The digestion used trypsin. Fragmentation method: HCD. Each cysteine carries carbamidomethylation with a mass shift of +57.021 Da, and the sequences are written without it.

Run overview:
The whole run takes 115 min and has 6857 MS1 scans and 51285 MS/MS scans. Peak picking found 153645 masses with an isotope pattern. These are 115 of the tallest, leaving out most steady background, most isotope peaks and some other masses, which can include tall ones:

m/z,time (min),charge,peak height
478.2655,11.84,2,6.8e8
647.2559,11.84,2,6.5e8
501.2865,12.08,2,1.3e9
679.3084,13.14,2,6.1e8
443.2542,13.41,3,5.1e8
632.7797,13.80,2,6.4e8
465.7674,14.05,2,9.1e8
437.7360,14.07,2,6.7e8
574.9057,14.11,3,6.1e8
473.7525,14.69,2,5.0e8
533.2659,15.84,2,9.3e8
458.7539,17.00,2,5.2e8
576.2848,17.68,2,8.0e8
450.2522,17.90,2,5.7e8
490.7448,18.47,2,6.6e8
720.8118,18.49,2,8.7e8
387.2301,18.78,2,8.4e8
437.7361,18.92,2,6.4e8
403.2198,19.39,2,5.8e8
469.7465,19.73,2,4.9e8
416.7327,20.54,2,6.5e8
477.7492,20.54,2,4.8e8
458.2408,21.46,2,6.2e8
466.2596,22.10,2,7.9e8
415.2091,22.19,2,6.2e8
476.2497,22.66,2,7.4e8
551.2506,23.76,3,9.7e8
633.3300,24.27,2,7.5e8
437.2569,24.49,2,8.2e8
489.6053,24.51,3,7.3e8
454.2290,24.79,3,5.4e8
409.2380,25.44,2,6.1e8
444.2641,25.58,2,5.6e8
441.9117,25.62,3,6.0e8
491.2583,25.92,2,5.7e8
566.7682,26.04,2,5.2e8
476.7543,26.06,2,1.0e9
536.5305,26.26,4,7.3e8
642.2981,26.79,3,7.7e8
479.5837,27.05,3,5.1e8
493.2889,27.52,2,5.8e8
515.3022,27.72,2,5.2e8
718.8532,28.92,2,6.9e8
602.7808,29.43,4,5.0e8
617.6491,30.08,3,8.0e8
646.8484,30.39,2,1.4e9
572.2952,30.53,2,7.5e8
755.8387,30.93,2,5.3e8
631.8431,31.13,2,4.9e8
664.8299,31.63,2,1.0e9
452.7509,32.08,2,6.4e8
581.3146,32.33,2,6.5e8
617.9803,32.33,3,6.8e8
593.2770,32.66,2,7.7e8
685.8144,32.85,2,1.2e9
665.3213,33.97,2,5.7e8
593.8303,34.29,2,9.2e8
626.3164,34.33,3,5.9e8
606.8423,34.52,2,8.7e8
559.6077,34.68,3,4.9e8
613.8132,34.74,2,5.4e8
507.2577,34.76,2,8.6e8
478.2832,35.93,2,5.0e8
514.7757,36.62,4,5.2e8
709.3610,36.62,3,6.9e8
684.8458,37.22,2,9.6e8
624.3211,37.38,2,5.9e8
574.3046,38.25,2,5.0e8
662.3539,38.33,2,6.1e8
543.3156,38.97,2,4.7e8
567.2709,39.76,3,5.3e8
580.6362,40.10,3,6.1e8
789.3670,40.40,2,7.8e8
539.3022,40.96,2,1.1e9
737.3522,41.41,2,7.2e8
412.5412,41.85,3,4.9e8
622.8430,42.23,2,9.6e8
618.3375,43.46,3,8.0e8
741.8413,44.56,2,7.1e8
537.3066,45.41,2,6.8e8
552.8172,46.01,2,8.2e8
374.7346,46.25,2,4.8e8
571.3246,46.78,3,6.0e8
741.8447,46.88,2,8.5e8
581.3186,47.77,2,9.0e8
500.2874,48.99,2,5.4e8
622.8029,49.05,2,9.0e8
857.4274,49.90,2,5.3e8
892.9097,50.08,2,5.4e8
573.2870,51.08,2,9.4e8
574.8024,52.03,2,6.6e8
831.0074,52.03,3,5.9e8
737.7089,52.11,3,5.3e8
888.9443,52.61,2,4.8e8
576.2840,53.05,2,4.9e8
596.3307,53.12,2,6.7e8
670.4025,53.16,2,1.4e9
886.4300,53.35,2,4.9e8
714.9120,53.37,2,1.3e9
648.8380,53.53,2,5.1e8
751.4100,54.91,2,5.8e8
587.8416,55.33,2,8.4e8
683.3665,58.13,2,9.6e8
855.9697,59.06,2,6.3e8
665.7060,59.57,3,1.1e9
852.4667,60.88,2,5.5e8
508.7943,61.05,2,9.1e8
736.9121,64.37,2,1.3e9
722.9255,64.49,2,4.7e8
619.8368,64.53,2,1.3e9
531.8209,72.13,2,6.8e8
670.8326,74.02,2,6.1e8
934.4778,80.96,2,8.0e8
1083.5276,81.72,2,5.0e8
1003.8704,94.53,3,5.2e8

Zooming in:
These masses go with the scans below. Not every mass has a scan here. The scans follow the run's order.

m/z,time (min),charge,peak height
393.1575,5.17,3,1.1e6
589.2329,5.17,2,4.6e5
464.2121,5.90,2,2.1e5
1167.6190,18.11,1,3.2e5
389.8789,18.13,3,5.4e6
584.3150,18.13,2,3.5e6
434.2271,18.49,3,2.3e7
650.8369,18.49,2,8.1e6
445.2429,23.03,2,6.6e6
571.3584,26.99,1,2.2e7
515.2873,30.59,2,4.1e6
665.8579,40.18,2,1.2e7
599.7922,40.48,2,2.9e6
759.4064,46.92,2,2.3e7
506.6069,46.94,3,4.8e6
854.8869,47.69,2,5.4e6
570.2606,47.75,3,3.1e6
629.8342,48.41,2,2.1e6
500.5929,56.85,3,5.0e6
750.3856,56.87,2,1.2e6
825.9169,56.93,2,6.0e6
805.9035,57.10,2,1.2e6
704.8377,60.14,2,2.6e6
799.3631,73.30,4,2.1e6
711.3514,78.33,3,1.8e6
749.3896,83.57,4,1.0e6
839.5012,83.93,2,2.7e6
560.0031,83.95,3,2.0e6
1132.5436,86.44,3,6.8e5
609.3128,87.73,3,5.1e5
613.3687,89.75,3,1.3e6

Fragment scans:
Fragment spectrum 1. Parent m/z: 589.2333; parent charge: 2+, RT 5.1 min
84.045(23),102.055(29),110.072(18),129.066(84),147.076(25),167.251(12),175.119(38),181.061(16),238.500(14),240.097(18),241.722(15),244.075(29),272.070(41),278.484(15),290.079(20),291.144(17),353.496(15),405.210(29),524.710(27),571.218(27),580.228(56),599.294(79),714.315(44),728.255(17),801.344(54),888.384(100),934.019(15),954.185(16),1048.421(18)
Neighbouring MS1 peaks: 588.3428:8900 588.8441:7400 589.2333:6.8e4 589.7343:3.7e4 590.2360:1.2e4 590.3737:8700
Fragment ions: imm(E-H2O) = 84.045, a1+ = 102.055, imm(H) = 110.072, y1+ = 175.119, b2-H2O+ = 272.070, b2+ = 290.079, y5-H2O++ = 291.144, y3+ = 405.210, y9++ = 524.710, precursor-H2O++ = 580.228, y5+ = 599.294, y6+ = 714.315, y7+ = 801.344, y8+ = 888.384, y9+ = 1048.421
Suggested sequence: ECSSDGHTER, confident

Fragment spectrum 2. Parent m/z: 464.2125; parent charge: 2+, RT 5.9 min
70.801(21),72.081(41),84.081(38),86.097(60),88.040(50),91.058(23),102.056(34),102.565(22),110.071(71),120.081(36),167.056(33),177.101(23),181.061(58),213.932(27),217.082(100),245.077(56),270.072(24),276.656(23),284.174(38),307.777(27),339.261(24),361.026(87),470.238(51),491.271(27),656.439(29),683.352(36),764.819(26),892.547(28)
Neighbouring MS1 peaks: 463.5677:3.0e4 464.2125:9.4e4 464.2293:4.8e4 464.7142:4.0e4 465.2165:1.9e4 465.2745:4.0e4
Fragment ions: imm(V) = 72.081, imm(K-NH3) = 84.081, a1+ = 88.040, imm(E) = 102.056, imm(H) = 110.071, a2+ = 217.082, b2+ = 245.077, y2+ = 284.174, y4+ = 470.238, y6+ = 683.352
Suggested sequence: DENVGEHK, probable

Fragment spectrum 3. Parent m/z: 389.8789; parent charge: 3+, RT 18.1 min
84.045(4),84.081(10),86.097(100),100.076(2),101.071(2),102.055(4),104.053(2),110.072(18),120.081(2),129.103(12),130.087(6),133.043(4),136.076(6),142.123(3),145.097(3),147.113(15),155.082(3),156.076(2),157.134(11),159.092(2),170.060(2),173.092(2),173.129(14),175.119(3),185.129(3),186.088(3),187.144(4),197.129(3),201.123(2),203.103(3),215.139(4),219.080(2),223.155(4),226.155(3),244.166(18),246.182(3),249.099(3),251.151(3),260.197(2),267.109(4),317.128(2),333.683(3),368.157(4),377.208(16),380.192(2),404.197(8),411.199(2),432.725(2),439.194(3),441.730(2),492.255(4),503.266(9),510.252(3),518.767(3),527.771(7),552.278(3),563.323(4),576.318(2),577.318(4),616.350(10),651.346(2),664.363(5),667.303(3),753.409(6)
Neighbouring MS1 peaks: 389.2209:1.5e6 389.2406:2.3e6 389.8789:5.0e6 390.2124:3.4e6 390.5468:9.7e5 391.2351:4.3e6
Fragment ions: imm(E-H2O) = 84.045, imm(K-NH3) = 84.081, imm(L/I) = 86.097, imm(E) = 102.055, imm(H) = 110.072, y1-H2O+ = 129.103, y1-NH3+ = 130.087, imm(C(cam)) = 133.043, internal AT-CO = 145.097, y1+ = 147.113, internal AT-H2O = 155.082, a2+ = 157.134, internal AT = 173.092, b2+ = 185.129, internal HI-CO = 223.155, y2-H2O+ = 226.155, y2+ = 244.166, internal EH-H2O = 249.099, internal HI = 251.151, internal EH = 267.109, internal TEH = 368.157, y6++ = 377.208, internal EHI = 380.192, y3+ = 404.197, y7-H2O++ = 432.725, internal ATEH = 439.194, y7++ = 441.730, y8++ = 492.255, y4+ = 503.266, internal HIVC = 510.252, y9-H2O++ = 518.767, y9++ = 527.771, b5+ = 552.278, y5+ = 616.350, y6+ = 753.409
Suggested sequence: LATEHIVCPK, confident

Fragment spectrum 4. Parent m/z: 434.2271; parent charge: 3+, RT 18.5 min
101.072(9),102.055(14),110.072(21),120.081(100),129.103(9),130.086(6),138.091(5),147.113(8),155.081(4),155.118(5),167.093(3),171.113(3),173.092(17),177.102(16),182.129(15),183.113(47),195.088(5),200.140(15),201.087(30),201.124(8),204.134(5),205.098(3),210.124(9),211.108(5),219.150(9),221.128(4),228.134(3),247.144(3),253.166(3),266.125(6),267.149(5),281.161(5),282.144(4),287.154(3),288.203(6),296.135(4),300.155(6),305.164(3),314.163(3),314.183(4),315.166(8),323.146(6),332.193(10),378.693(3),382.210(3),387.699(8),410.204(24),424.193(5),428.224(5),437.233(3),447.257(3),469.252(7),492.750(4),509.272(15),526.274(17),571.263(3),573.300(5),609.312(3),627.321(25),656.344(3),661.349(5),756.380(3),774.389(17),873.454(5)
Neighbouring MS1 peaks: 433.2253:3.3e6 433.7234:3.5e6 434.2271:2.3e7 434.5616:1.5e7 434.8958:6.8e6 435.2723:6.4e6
Fragment ions: a1+ = 101.072, imm(E) = 102.055, imm(H) = 110.072, imm(F) = 120.081, y1-H2O+ = 129.103, y1-NH3+ = 130.086, y1+ = 147.113, internal GH-CO = 167.093, internal VA = 171.113, internal AE-CO = 173.092, internal GH = 195.088, a2+ = 200.140, internal AE = 201.087, y2+ = 204.134, b2-H2O+ = 210.124, b2-NH3+ = 211.108, internal VF-CO = 219.150, b2+ = 228.134, internal VF = 247.144, internal HQ = 266.125, b3-H2O+ = 281.161, b3-NH3+ = 282.144, internal TGH = 296.135, internal VAE = 300.155, y6++ = 314.163, y3-H2O+ = 314.183, y3-NH3+ = 315.166, internal GHQ = 323.146, y3+ = 332.193, y7-H2O++ = 378.693, y7++ = 387.699, b4-H2O+ = 410.204, internal TGHQ = 424.193, precursor-H2O+++ = 428.224, y8++ = 437.233, y4+ = 469.252, y9-H2O++ = 492.750, b5-H2O+ = 509.272, y5+ = 526.274, y6-H2O+ = 609.312, y6+ = 627.321, b6-H2O+ = 656.344, y7-H2O+ = 756.380, y7+ = 774.389, y8+ = 873.454
Suggested sequence: QVAEVFTGHQGK, confident

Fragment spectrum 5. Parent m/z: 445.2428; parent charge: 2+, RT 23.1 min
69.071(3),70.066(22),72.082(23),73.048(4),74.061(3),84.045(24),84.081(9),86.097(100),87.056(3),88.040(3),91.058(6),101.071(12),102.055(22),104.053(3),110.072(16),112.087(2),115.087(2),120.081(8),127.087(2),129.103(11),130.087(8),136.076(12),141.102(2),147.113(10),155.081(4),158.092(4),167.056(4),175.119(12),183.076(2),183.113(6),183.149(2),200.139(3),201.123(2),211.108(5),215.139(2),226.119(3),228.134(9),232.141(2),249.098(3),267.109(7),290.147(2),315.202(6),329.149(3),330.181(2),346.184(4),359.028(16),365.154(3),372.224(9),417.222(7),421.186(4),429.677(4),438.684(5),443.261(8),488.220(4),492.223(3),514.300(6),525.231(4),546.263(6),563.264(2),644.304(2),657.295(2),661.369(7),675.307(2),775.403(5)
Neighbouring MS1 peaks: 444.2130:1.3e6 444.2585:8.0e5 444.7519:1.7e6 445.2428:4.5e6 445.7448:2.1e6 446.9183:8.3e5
Fragment ions: nothing assigned
Suggested sequence: unknown

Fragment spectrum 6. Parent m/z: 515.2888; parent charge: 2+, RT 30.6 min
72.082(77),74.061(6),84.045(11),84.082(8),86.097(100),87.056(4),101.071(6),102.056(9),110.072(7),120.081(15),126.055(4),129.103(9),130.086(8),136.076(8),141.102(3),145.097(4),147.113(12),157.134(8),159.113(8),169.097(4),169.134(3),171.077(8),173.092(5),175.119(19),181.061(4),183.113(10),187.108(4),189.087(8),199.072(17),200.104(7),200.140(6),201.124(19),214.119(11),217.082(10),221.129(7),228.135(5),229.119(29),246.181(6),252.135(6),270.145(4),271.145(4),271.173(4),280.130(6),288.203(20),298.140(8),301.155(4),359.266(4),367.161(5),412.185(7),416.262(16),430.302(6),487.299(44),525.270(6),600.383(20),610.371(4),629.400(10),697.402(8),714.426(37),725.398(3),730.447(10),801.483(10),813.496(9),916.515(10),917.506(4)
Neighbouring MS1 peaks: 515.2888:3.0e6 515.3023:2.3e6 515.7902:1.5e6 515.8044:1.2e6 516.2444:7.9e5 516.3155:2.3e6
Fragment ions: imm(V) = 72.082, imm(E-H2O) = 84.045, imm(L/I) = 86.097, imm(N) = 87.056, imm(Q) = 101.071, a1+ = 102.056, internal SV-CO = 159.113, internal SV-H2O = 169.097, y1+ = 175.119, internal SV = 187.108, a2+ = 189.087, b2-H2O+ = 199.072, internal AQ = 200.104, internal NL-CO = 200.140, internal VN = 214.119, b2+ = 217.082, internal NL = 228.135, y2-NH3+ = 271.173, y2+ = 288.203, b3-H2O+ = 298.140, b4-H2O+ = 412.185, y3+ = 416.262, y4+ = 487.299, b5-H2O+ = 525.270, y5+ = 600.383, y6-NH3+ = 697.402, y6+ = 714.426, y7+ = 813.496
Suggested sequence: ESVNLAQIR, confident
Probably mixed in: LDATAQALVK/2 at m/z 515.30, with y1+ = 147.113, b2+ = 229.119, y2+ = 246.181, y3+ = 359.266, y4+ = 430.302, y6+ = 629.400, y7+ = 730.447, y8+ = 801.483, y9+ = 916.515

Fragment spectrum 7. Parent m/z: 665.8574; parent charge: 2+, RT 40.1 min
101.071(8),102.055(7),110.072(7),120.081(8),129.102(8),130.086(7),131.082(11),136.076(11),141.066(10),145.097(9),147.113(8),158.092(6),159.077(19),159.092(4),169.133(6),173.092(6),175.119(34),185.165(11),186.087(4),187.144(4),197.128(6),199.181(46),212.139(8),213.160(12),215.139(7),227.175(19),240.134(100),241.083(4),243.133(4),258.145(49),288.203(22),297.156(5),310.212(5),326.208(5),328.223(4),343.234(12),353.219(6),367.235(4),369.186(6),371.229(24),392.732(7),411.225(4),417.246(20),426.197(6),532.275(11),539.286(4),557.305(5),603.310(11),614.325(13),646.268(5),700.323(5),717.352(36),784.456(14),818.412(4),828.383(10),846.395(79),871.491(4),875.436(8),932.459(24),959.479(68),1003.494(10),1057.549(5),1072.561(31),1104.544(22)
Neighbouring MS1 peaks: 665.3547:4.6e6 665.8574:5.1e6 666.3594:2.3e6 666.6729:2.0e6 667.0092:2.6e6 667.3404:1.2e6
Fragment ions: imm(F) = 120.081, y1-NH3+ = 158.092, y1+ = 175.119, internal AGG = 186.087, a2+ = 199.181, b2+ = 227.175, b3-H2O+ = 310.212, b3+ = 328.223, y5+ = 557.305, y6+ = 614.325, y8+ = 818.412, y9+ = 875.436, y10+ = 932.459, y11+ = 1003.494, y12+ = 1104.544
Suggested sequence: LITAGGGFGPVADR, probable
Probably mixed in: GTVLIENADELR/2 at m/z 665.35, with b2+ = 159.077, b3+ = 258.145, y2+ = 288.203, b4+ = 371.229, y3+ = 417.246, y4+ = 532.275, y5+ = 603.310, y6+ = 717.352, y7+ = 846.395, y8+ = 959.479, y9+ = 1072.561

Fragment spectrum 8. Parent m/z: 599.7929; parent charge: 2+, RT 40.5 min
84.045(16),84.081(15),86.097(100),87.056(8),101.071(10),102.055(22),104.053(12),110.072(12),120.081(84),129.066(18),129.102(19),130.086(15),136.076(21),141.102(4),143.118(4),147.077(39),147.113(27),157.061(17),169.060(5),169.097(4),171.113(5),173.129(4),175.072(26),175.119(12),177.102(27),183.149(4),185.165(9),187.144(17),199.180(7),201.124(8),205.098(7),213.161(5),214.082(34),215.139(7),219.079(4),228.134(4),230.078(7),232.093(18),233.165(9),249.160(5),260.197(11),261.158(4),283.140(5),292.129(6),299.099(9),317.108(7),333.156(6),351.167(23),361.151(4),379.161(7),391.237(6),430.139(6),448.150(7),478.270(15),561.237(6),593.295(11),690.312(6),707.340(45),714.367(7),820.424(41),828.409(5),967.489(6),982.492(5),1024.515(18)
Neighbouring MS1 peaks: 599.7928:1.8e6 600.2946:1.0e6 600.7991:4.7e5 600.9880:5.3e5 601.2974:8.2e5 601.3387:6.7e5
Fragment ions: imm(K-NH3) = 84.081, imm(L/I) = 86.097, imm(N) = 87.056, imm(M) = 104.053, imm(F) = 120.081, y1-H2O+ = 129.102, y1-NH3+ = 130.086, a2+ = 147.077, y1+ = 147.113, b2-H2O+ = 157.061, b2+ = 175.072, internal GF-CO = 177.102, internal GF = 205.098, b3-H2O+ = 214.082, internal SM = 219.079, internal IN = 228.134, internal ND = 230.078, b3+ = 232.093, internal FI-CO = 233.165, y2+ = 260.197, internal FI = 261.158, internal SGF = 292.129, internal NDS-H2O = 299.099, internal NDS = 317.108, a4+ = 351.167, b4-H2O+ = 361.151, b4+ = 379.161, y3+ = 391.237, internal NDSM = 448.150, y4+ = 478.270, y5+ = 593.295, y6-NH3+ = 690.312, y6+ = 707.340, y7+ = 820.424, y8+ = 967.489, y9+ = 1024.515
Suggested sequence: SSGFINDSMIK, confident

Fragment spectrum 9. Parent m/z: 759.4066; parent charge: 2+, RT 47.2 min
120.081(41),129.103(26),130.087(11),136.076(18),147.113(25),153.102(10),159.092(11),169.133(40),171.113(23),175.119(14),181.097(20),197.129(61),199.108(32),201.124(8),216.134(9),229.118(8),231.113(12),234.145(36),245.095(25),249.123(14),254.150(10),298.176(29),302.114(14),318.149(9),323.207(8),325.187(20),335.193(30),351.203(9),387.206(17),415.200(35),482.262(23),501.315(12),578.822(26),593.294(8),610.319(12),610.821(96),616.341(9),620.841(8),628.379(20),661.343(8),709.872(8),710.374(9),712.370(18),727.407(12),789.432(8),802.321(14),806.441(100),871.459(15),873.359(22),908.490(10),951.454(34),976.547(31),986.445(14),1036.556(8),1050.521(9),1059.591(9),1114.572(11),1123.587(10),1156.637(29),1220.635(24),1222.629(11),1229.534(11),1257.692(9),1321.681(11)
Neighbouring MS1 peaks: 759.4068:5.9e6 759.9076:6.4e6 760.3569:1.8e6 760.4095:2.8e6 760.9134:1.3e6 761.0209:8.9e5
Fragment ions: imm(F) = 120.081, y1-H2O+ = 129.103, y1-NH3+ = 130.087, y1+ = 147.113, a2+ = 169.133, internal GL = 171.113, internal PT-H2O = 181.097, b2+ = 197.129, internal PT = 199.108, y2-H2O+ = 216.134, internal FT-H2O = 231.113, y2+ = 234.145, internal PM(+15.99) = 245.095, internal FT = 249.123, b3+ = 298.176, internal M(+15.99)GL = 318.149, internal PVQ = 325.187, y3+ = 335.193, internal PM(+15.99)GL = 415.200, y4+ = 482.262, y11-CH4SO++ = 578.822, y5-NH3+ = 593.294, y5+ = 610.319, y11++ = 610.821, y12++ = 661.343, y13++ = 709.872, y13++ 13C = 710.374, b7+ = 712.370, precursor-CH4SO++ = 727.407, y7+ = 806.441, b9+ = 908.490, y9+ = 976.547, b10+ = 1036.556, y10-CH4SO+ = 1059.591, y10+ = 1123.587, y11-CH4SO+ = 1156.637, y11+ = 1220.635, y12-CH4SO+ = 1257.692, y12+ = 1321.681
Suggested sequence: VPTPM(+15.99)GLPVQFTSK, confident

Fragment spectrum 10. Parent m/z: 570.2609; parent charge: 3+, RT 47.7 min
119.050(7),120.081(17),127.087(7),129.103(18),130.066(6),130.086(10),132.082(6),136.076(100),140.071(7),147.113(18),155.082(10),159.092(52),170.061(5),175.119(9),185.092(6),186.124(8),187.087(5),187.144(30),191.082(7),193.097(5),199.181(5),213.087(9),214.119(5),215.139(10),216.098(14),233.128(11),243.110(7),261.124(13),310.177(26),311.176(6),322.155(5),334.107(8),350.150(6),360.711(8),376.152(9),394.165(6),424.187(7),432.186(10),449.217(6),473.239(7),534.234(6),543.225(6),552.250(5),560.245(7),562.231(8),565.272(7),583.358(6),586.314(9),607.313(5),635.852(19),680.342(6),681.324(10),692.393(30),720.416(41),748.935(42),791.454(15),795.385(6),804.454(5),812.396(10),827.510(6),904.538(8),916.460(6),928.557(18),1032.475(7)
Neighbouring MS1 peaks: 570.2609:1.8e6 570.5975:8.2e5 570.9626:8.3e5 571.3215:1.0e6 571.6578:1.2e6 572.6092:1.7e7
Fragment ions: y1-H2O+ = 129.103, y1-NH3+ = 130.086, imm(Y) = 136.076, y1+ = 147.113, imm(W) = 159.092, b2-H2O+ = 213.087, y2+ = 310.177, b3-H2O+ = 376.152, b3+ = 394.165, internal PYY = 424.187, internal PGYN = 432.186, y3+ = 473.239, internal QPYY = 552.250, internal PGYNQ = 560.245, b4-H2O+ = 562.231, y9++ = 565.272, y5-NH3+ = 681.324, y6+ = 812.396, y8+ = 1032.475
Suggested sequence: ETYWPGYNQPYYK, confident

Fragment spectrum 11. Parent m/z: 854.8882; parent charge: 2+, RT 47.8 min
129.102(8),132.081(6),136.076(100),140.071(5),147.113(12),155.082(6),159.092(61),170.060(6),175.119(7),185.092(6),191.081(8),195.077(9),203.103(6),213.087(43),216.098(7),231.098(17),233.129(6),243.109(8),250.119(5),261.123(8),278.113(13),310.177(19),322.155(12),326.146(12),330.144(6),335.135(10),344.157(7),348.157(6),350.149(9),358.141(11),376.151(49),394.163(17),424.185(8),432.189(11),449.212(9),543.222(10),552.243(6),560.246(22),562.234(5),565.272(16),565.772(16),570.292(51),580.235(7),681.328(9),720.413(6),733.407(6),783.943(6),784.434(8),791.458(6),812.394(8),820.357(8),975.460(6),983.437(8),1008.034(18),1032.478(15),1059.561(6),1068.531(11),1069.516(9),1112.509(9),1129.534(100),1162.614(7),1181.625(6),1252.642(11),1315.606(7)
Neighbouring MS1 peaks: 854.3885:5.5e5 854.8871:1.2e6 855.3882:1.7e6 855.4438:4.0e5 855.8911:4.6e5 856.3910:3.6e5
The same neutral mass as scan 10, at another charge and at about the same time. The peaks in common include scan 10's b3+, y1+, y2+, y6+, y8+ and y9++.
Fragment ions: y1-H2O+ = 129.102, imm(Y) = 136.076, y1+ = 147.113, internal PG = 155.082, imm(W) = 159.092, a2+ = 203.103, b2-H2O+ = 213.087, b2+ = 231.098, internal PY-CO = 233.129, internal YN-CO = 250.119, internal PY = 261.123, internal YN = 278.113, y2+ = 310.177, internal YW-CO = 322.155, internal GYN = 335.135, internal YW = 350.149, b3-H2O+ = 376.151, b3+ = 394.163, internal PYY = 424.185, internal PGYN = 432.189, a4+ = 552.243, internal PGYNQ = 560.246, b4-H2O+ = 562.234, y9++ = 565.272, y9++ 13C = 565.772, y4+ = 570.292, b4+ = 580.235, y5-NH3+ = 681.328, y6+ = 812.394, y7+ = 975.460, y8+ = 1032.478, y9-NH3+ = 1112.509, y9+ = 1129.534, y10+ = 1315.606
Suggested sequence: ETYWPGYNQPYYK, confident
Probably mixed in: GANTIAIGYDEGSVTLK/2 at m/z 854.94, with b3+ = 243.109, b4+ = 344.157, y7+ = 733.407, y12+ = 1252.642

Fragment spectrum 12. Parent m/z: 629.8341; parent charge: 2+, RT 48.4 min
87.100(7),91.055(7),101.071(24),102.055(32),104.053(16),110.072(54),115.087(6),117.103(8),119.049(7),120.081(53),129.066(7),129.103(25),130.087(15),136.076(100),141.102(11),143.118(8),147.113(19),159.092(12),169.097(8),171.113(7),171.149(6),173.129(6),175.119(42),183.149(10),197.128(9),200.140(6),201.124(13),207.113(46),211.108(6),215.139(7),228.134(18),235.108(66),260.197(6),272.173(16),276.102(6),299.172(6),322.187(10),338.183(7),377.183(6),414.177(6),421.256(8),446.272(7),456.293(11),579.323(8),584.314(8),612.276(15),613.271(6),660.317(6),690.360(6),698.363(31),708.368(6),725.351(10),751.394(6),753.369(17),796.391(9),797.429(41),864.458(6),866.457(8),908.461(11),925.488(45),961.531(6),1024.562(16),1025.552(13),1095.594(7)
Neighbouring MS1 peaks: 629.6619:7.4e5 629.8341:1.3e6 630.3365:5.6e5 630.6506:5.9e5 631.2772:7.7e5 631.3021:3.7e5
Fragment ions: imm(Q) = 101.071, imm(F) = 120.081, imm(Y) = 136.076, internal AV-CO = 143.118, internal AV = 171.113, y1+ = 175.119, internal VQ-CO = 200.140, a2+ = 207.113, internal VQ = 228.134, b2+ = 235.108, internal AVQ = 299.172, y2+ = 322.187, internal VNY = 377.183, y3+ = 421.256, y4+ = 584.314, y5+ = 698.363, y6+ = 797.429, y7-NH3+ = 908.461, y7+ = 925.488, y8+ = 1024.562, y9+ = 1095.594
Suggested sequence: YAVQVNYVFR, confident

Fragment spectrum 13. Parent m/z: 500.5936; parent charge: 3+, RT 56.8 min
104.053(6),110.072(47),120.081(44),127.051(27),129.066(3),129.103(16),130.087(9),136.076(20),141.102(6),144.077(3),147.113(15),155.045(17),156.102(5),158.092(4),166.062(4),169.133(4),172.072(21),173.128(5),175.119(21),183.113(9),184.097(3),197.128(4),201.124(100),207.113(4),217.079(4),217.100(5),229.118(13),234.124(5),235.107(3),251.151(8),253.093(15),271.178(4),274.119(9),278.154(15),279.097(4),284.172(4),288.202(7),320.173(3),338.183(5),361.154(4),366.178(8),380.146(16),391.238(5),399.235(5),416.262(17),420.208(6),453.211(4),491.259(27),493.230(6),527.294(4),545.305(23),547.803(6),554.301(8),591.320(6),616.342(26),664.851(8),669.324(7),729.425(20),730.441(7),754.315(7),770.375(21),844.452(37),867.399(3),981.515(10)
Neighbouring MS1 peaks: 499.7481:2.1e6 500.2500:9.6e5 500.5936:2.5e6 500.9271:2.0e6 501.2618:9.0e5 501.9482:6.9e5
Fragment ions: imm(H) = 110.072, imm(F) = 120.081, a2+ = 144.077, b2-NH3+ = 155.045, y1-NH3+ = 158.092, b2+ = 172.072, internal SL-CO = 173.128, y1+ = 175.119, internal SL-H2O = 183.113, internal SL = 201.124, internal FS-CO = 207.113, internal DL = 229.118, internal FS = 235.107, internal LH = 251.151, internal HD = 253.093, y2-NH3+ = 271.178, y2+ = 288.202, internal SLH-H2O = 320.173, internal SLH = 338.183, internal LHD = 366.178, y3-NH3+ = 399.235, y3+ = 416.262, internal SLHD = 453.211, y8++ = 491.259, y4-H2O+ = 527.294, y4+ = 545.305, y9++ = 547.803, y10++ = 591.320, y5+ = 616.342, y11++ = 664.851, y6+ = 729.425, b7-NH3+ = 754.315, y7+ = 844.452, b8-NH3+ = 867.399, y8+ = 981.515
Suggested sequence: GNFSLHDLAEQLR, confident

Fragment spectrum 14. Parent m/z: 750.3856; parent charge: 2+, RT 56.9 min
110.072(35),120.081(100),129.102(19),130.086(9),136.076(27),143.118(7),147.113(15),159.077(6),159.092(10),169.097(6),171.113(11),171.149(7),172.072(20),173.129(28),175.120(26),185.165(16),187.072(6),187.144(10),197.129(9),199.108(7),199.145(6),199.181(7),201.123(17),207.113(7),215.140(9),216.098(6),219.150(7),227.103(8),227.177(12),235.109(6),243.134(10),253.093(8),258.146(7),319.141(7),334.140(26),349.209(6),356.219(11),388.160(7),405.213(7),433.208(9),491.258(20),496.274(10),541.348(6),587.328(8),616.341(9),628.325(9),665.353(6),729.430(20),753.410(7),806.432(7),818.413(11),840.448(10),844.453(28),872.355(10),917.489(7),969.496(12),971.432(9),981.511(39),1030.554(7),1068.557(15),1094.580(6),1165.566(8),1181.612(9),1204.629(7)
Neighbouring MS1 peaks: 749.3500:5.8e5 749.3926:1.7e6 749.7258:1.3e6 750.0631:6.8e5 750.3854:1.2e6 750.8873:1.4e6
The same neutral mass as scan 13, at another charge and at about the same time. The peaks in common include scan 13's b2+, y1+, y5+, y6+, y7+, y8+ and y8++.
Fragment ions: imm(H) = 110.072, imm(F) = 120.081, b2+ = 172.072, y1+ = 175.120, b3+ = 319.141, b4-H2O+ = 388.160, y8++ = 491.258, y5+ = 616.341, y6+ = 729.430, y7+ = 844.453, y8+ = 981.511, y9+ = 1094.580, y10+ = 1181.612
Suggested sequence: GNFSLHDLAEQLR, confident

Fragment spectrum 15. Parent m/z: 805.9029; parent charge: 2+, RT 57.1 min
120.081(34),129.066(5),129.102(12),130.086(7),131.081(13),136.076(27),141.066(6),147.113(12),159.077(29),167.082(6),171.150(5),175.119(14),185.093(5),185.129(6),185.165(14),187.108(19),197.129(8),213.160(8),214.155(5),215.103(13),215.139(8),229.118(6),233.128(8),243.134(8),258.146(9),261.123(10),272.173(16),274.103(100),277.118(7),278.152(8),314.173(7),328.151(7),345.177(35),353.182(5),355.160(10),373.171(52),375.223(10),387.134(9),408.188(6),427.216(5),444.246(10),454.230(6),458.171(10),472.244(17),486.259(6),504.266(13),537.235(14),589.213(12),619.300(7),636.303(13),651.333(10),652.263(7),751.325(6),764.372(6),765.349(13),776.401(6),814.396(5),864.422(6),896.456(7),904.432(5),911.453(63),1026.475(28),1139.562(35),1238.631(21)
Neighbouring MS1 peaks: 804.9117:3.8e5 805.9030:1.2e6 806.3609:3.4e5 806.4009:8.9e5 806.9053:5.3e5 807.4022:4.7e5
Fragment ions: imm(F) = 120.081, y1-H2O+ = 129.102, y1-NH3+ = 130.086, a2+ = 131.081, imm(Y) = 136.076, b2-H2O+ = 141.066, y1+ = 147.113, b2+ = 159.077, internal VI-CO = 185.165, internal DV-CO = 187.108, internal VI = 213.160, internal DV = 215.103, internal ID = 229.118, internal PY-CO = 233.128, y2-H2O+ = 258.146, internal PY = 261.123, b3+ = 274.103, internal FE = 277.118, internal DVV = 314.173, a4+ = 345.177, b4-H2O+ = 355.160, b4+ = 373.171, y3+ = 375.223, internal PYF = 408.188, a5+ = 444.246, b5-H2O+ = 454.230, b5+ = 472.244, y4-H2O+ = 486.259, y4+ = 504.266, internal PYFE = 537.235, internal PYFEV = 636.303, y5+ = 651.333, internal PYFEVE = 765.349, y6+ = 814.396, y7+ = 911.453, y8+ = 1026.475, y9+ = 1139.562, y10+ = 1238.631
Suggested sequence: SADVVIDPYFEVEK, confident

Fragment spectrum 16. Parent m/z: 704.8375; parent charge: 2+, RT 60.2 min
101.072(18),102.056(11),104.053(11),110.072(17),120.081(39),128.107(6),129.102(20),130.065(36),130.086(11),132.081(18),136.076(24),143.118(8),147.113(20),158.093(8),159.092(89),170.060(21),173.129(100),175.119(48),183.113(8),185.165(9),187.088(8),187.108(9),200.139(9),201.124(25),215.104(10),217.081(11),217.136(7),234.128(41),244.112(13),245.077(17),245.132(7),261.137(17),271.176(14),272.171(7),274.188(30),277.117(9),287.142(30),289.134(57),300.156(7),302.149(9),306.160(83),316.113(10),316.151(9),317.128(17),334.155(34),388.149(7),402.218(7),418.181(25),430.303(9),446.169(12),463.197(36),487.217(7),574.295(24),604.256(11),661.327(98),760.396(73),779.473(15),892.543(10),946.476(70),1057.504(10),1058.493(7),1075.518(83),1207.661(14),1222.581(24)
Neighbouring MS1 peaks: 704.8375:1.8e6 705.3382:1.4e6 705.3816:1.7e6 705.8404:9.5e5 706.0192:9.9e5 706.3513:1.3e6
Fragment ions: imm(E) = 102.056, imm(F) = 120.081, y1-NH3+ = 158.093, imm(W) = 159.092, y1+ = 175.119, internal VS = 187.108, y2+ = 274.188, internal FE = 277.117, a2+ = 306.160, b2+ = 334.155, internal SGNE = 388.149, b3+ = 463.197, y5+ = 574.295, y6+ = 661.327, y7+ = 760.396, y8+ = 946.476, y9-H2O+ = 1057.504, y9-NH3+ = 1058.493, y9+ = 1075.518, y10+ = 1222.581
Suggested sequence: WFEWVSGNEVR, confident

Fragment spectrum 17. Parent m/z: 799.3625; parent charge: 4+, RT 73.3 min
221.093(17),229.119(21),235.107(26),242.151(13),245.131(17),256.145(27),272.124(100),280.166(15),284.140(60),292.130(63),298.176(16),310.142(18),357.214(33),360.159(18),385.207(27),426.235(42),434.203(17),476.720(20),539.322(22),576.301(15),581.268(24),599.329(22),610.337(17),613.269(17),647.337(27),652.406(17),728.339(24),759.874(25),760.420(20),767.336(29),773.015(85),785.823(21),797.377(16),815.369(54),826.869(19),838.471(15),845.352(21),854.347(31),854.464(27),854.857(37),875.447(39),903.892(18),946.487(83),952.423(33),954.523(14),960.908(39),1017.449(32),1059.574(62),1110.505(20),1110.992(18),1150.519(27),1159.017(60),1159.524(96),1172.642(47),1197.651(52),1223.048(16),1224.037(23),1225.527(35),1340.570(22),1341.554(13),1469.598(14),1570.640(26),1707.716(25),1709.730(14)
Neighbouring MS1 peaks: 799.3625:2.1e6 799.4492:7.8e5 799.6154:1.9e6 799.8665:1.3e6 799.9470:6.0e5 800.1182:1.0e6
Fragment ions: internal YG = 221.093, internal DL = 229.119, internal AY = 235.107, internal LM = 245.131, internal PW-CO = 256.145, b3+ = 272.124, internal PW = 284.140, internal AYG = 292.130, a4+ = 357.214, internal DLM = 360.159, b4+ = 385.207, y4+ = 434.203, y8++ = 476.720, y5+ = 581.268, internal PWINV = 610.337, y11++ = 613.269, y6+ = 728.339, y20+++ = 773.015, y14++ = 785.823, y7+ = 815.369, y15-H2O++ = 845.352, y15++ = 854.347, y16++ = 903.892, y8+ = 952.423, y17++ = 960.908, y18++ = 1017.449, y19++ = 1110.505, y20-NH3++ = 1150.519, y20++ = 1159.017, y20++ 13C = 1159.524, y22++ = 1223.048, y11+ = 1225.527, y12+ = 1340.570, y13+ = 1469.598, y14+ = 1570.640, y15+ = 1707.716
Suggested sequence: GVDLMAYGAPWINVHTEDGSEHSFFGSDR, confident

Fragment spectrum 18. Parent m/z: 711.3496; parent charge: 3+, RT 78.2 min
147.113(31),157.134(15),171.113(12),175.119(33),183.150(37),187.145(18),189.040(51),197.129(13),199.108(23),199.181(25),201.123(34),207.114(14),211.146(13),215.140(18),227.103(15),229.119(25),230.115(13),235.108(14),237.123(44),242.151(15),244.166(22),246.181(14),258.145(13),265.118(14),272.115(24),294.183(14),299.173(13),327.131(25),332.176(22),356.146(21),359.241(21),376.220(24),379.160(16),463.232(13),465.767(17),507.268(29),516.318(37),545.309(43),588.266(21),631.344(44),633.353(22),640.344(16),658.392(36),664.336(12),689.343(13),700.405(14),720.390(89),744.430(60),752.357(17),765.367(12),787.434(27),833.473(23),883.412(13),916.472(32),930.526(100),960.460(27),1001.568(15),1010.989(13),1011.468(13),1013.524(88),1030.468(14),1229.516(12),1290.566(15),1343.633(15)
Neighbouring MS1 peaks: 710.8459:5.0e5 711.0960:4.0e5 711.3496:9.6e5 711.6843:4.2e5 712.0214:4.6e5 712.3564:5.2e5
Fragment ions: y1+ = 175.119, a2+ = 201.123, b2+ = 229.119, a3+ = 258.145, y4+ = 516.318, y5+ = 631.344, y6+ = 744.430, b7+ = 752.357, b8+ = 883.412, b9+ = 1030.468
Suggested sequence: DLGVHTEMFSDGVIDLIDR, probable
Probably mixed in: TYNVTGFSFTPEEIADAIR/3 at m/z 711.02, with b2+ = 265.118, y3+ = 359.241, b3+ = 379.160, y5+ = 545.309, y6+ = 658.392, y7+ = 787.434, y8+ = 916.472, y9+ = 1013.524

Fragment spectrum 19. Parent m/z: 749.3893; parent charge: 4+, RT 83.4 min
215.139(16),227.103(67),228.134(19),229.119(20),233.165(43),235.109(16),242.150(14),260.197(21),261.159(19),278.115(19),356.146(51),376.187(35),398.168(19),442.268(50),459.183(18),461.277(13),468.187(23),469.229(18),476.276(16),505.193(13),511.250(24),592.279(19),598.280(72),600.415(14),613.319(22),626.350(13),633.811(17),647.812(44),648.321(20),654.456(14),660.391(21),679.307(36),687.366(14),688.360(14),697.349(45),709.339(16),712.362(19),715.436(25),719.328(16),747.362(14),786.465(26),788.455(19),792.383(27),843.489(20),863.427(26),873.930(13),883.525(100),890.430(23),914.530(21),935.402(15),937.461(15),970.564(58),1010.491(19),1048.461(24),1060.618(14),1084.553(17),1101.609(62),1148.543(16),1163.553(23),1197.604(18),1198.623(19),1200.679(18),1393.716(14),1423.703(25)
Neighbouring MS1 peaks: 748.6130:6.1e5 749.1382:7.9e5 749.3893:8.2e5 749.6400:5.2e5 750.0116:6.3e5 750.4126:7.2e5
Fragment ions: a2+ = 233.165, y2+ = 260.197, b2+ = 261.159, internal EPE = 356.146, b3+ = 376.187, internal PADN = 398.168, y8++ = 442.268, internal PEEL = 469.229, internal PADNI = 511.250, y5+ = 600.415, b12++ = 712.362, y6+ = 715.436, y7+ = 786.465, y8+ = 883.525, b7+ = 890.430, b16-H2O++ = 937.461, y9+ = 970.564, y10-NH3+ = 1084.553, y10+ = 1101.609, b10+ = 1197.604, b12+ = 1423.703
Suggested sequence: IFDICLQGHLPEPEELMSPADNILLK via the M+2 peak, probable

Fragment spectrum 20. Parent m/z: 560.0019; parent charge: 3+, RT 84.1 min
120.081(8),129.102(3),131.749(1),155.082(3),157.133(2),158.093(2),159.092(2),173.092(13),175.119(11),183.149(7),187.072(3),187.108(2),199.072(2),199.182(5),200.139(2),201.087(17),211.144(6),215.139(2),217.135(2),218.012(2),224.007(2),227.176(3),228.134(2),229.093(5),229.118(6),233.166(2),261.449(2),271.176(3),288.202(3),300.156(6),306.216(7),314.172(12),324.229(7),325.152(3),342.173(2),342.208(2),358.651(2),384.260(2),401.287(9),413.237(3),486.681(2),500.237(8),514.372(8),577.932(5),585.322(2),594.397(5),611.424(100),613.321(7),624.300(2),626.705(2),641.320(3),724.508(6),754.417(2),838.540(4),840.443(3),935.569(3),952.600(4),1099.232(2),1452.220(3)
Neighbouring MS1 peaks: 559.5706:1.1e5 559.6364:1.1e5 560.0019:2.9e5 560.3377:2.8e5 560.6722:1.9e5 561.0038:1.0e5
Fragment ions: y1-NH3+ = 158.093, a2+ = 173.092, y1+ = 175.119, internal LP-CO = 183.149, internal DA = 187.072, internal II-CO = 199.182, internal LN-CO = 200.139, b2+ = 201.087, internal LP = 211.144, internal II = 227.176, internal LN = 228.134, internal NN = 229.093, internal ID = 229.118, y2-NH3+ = 271.176, y2+ = 288.202, internal IDA = 300.156, y5++ = 306.216, b3+ = 314.172, internal LPI = 324.229, y3-NH3+ = 384.260, y3+ = 401.287, internal IIDA = 413.237, y4+ = 514.372, a6+ = 585.322, y5-NH3+ = 594.397, y5+ = 611.424, b6+ = 613.321, y6+ = 724.508, b8+ = 840.443, y8-NH3+ = 935.569, y8+ = 952.600
Suggested sequence: AEIIDALNNLPILIR, confident

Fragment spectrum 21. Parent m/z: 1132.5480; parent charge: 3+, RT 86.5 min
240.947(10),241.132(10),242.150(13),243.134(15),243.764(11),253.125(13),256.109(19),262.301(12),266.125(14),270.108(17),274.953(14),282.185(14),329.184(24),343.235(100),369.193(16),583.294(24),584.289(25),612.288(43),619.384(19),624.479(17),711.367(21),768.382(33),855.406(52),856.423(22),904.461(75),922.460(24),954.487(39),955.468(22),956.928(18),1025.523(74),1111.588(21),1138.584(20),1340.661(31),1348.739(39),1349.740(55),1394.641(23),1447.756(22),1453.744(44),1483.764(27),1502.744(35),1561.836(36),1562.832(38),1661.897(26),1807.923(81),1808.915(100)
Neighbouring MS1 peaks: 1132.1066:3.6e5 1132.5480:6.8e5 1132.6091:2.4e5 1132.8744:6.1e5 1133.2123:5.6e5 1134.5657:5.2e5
Fragment ions: b3-H2O+ = 270.108, internal PAWLD = 583.294, y5+ = 612.288, y6+ = 711.367, y7+ = 768.382, y8+ = 855.406, y17++ = 904.461, y9+ = 954.487, y10+ = 1025.523, y11+ = 1138.584, y13+ = 1340.661, y14+ = 1453.744, y17+ = 1807.923, y17+ 13C = 1808.915
Suggested sequence: ASEANTDDEEILSNVPAWLDSIAVSGVGHNER, probable

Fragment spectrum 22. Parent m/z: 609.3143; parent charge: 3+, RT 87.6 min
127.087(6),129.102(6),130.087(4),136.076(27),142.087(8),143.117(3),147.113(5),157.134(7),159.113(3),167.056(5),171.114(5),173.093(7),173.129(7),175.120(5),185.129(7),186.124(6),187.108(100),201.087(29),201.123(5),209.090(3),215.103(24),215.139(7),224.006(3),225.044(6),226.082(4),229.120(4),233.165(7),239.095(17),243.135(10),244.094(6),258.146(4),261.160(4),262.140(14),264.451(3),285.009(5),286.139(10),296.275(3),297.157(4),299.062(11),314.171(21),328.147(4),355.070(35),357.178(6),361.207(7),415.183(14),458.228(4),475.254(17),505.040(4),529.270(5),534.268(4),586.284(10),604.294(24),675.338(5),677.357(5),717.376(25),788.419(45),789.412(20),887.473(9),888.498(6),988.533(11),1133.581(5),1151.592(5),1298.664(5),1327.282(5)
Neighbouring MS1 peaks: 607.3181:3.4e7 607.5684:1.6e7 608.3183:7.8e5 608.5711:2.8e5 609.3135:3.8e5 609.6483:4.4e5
Fragment ions: y1-H2O+ = 129.102, y1-NH3+ = 130.087, imm(Y) = 136.076, internal VA-CO = 143.117, y1+ = 147.113, internal AL-CO = 157.134, internal VA = 171.114, internal AE-CO = 173.093, internal TV-CO = 173.129, internal AL = 185.129, a2+ = 187.108, internal AE = 201.087, internal TV = 201.123, b2+ = 215.103, internal EL-CO = 215.139, internal EN-H2O = 226.082, y4-H2O++ = 229.120, internal LF-CO = 233.165, internal EL = 243.135, internal EN = 244.094, a3+ = 258.146, internal LF = 261.160, y2+ = 262.140, b3+ = 286.139, internal AEL = 314.171, internal LEN = 357.178, y3+ = 361.207, b4+ = 415.183, y4-NH3+ = 458.228, y4+ = 475.254, y5-H2O+ = 586.284, y5+ = 604.294, b6+ = 675.338, y6+ = 717.376, y7+ = 788.419, y8+ = 887.473, y9+ = 988.533, y10-H2O+ = 1133.581, y10+ = 1151.592, y11+ = 1298.664
Suggested sequence: DVAELFYTVALENVDK, confident

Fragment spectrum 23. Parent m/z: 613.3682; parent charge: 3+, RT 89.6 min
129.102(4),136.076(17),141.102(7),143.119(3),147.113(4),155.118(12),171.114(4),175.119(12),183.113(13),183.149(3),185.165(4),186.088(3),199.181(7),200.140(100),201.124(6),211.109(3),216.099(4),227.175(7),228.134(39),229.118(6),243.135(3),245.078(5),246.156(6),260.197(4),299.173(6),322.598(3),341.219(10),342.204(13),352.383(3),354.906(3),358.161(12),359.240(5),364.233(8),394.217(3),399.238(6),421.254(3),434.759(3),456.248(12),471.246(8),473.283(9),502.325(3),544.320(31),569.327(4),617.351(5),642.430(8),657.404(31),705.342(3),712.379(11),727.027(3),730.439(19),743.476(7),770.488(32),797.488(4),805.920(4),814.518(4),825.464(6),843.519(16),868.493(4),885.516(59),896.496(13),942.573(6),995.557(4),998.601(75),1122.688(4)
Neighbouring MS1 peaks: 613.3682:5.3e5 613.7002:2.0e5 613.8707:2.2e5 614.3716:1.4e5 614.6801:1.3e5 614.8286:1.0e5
Fragment ions: y1-H2O+ = 129.102, imm(Y) = 136.076, y1+ = 147.113, a2+ = 199.181, b2+ = 227.175, y2+ = 260.197, b3+ = 364.233, y4+ = 502.325, y5+ = 617.351, b6+ = 712.379, y6+ = 730.439, b7+ = 825.464, y7+ = 843.519, b8+ = 896.496, y8+ = 942.573, b9+ = 995.557
Suggested sequence: LLHYQGIAVILDELLK, confident

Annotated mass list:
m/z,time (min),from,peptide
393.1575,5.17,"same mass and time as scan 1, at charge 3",ECSSDGHTER
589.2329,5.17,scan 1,ECSSDGHTER
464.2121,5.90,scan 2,DENVGEHK
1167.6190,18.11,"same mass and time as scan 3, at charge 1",LATEHIVCPK
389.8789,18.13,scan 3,LATEHIVCPK
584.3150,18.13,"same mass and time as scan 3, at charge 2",LATEHIVCPK
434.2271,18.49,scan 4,QVAEVFTGHQGK
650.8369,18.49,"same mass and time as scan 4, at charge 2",QVAEVFTGHQGK
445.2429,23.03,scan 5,unlabelled
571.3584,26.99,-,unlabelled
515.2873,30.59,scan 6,ESVNLAQIR
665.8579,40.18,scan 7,LITAGGGFGPVADR
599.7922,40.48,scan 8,SSGFINDSMIK
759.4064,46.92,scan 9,VPTPM(+15.99)GLPVQFTSK
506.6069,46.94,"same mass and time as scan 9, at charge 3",VPTPM(+15.99)GLPVQFTSK
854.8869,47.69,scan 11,ETYWPGYNQPYYK
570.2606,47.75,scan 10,ETYWPGYNQPYYK
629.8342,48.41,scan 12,YAVQVNYVFR
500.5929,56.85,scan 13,GNFSLHDLAEQLR
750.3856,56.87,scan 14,GNFSLHDLAEQLR
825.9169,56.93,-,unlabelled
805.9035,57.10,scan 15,SADVVIDPYFEVEK
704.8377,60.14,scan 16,WFEWVSGNEVR
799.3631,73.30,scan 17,GVDLMAYGAPWINVHTEDGSEHSFFGSDR
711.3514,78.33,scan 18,DLGVHTEMFSDGVIDLIDR
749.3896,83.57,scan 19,IFDICLQGHLPEPEELMSPADNILLK via the M+2 peak
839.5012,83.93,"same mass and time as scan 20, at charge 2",AEIIDALNNLPILIR
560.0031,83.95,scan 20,AEIIDALNNLPILIR
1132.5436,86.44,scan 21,ASEANTDDEEILSNVPAWLDSIAVSGVGHNER
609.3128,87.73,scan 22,DVAELFYTVALENVDK
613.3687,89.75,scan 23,LLHYQGIAVILDELLK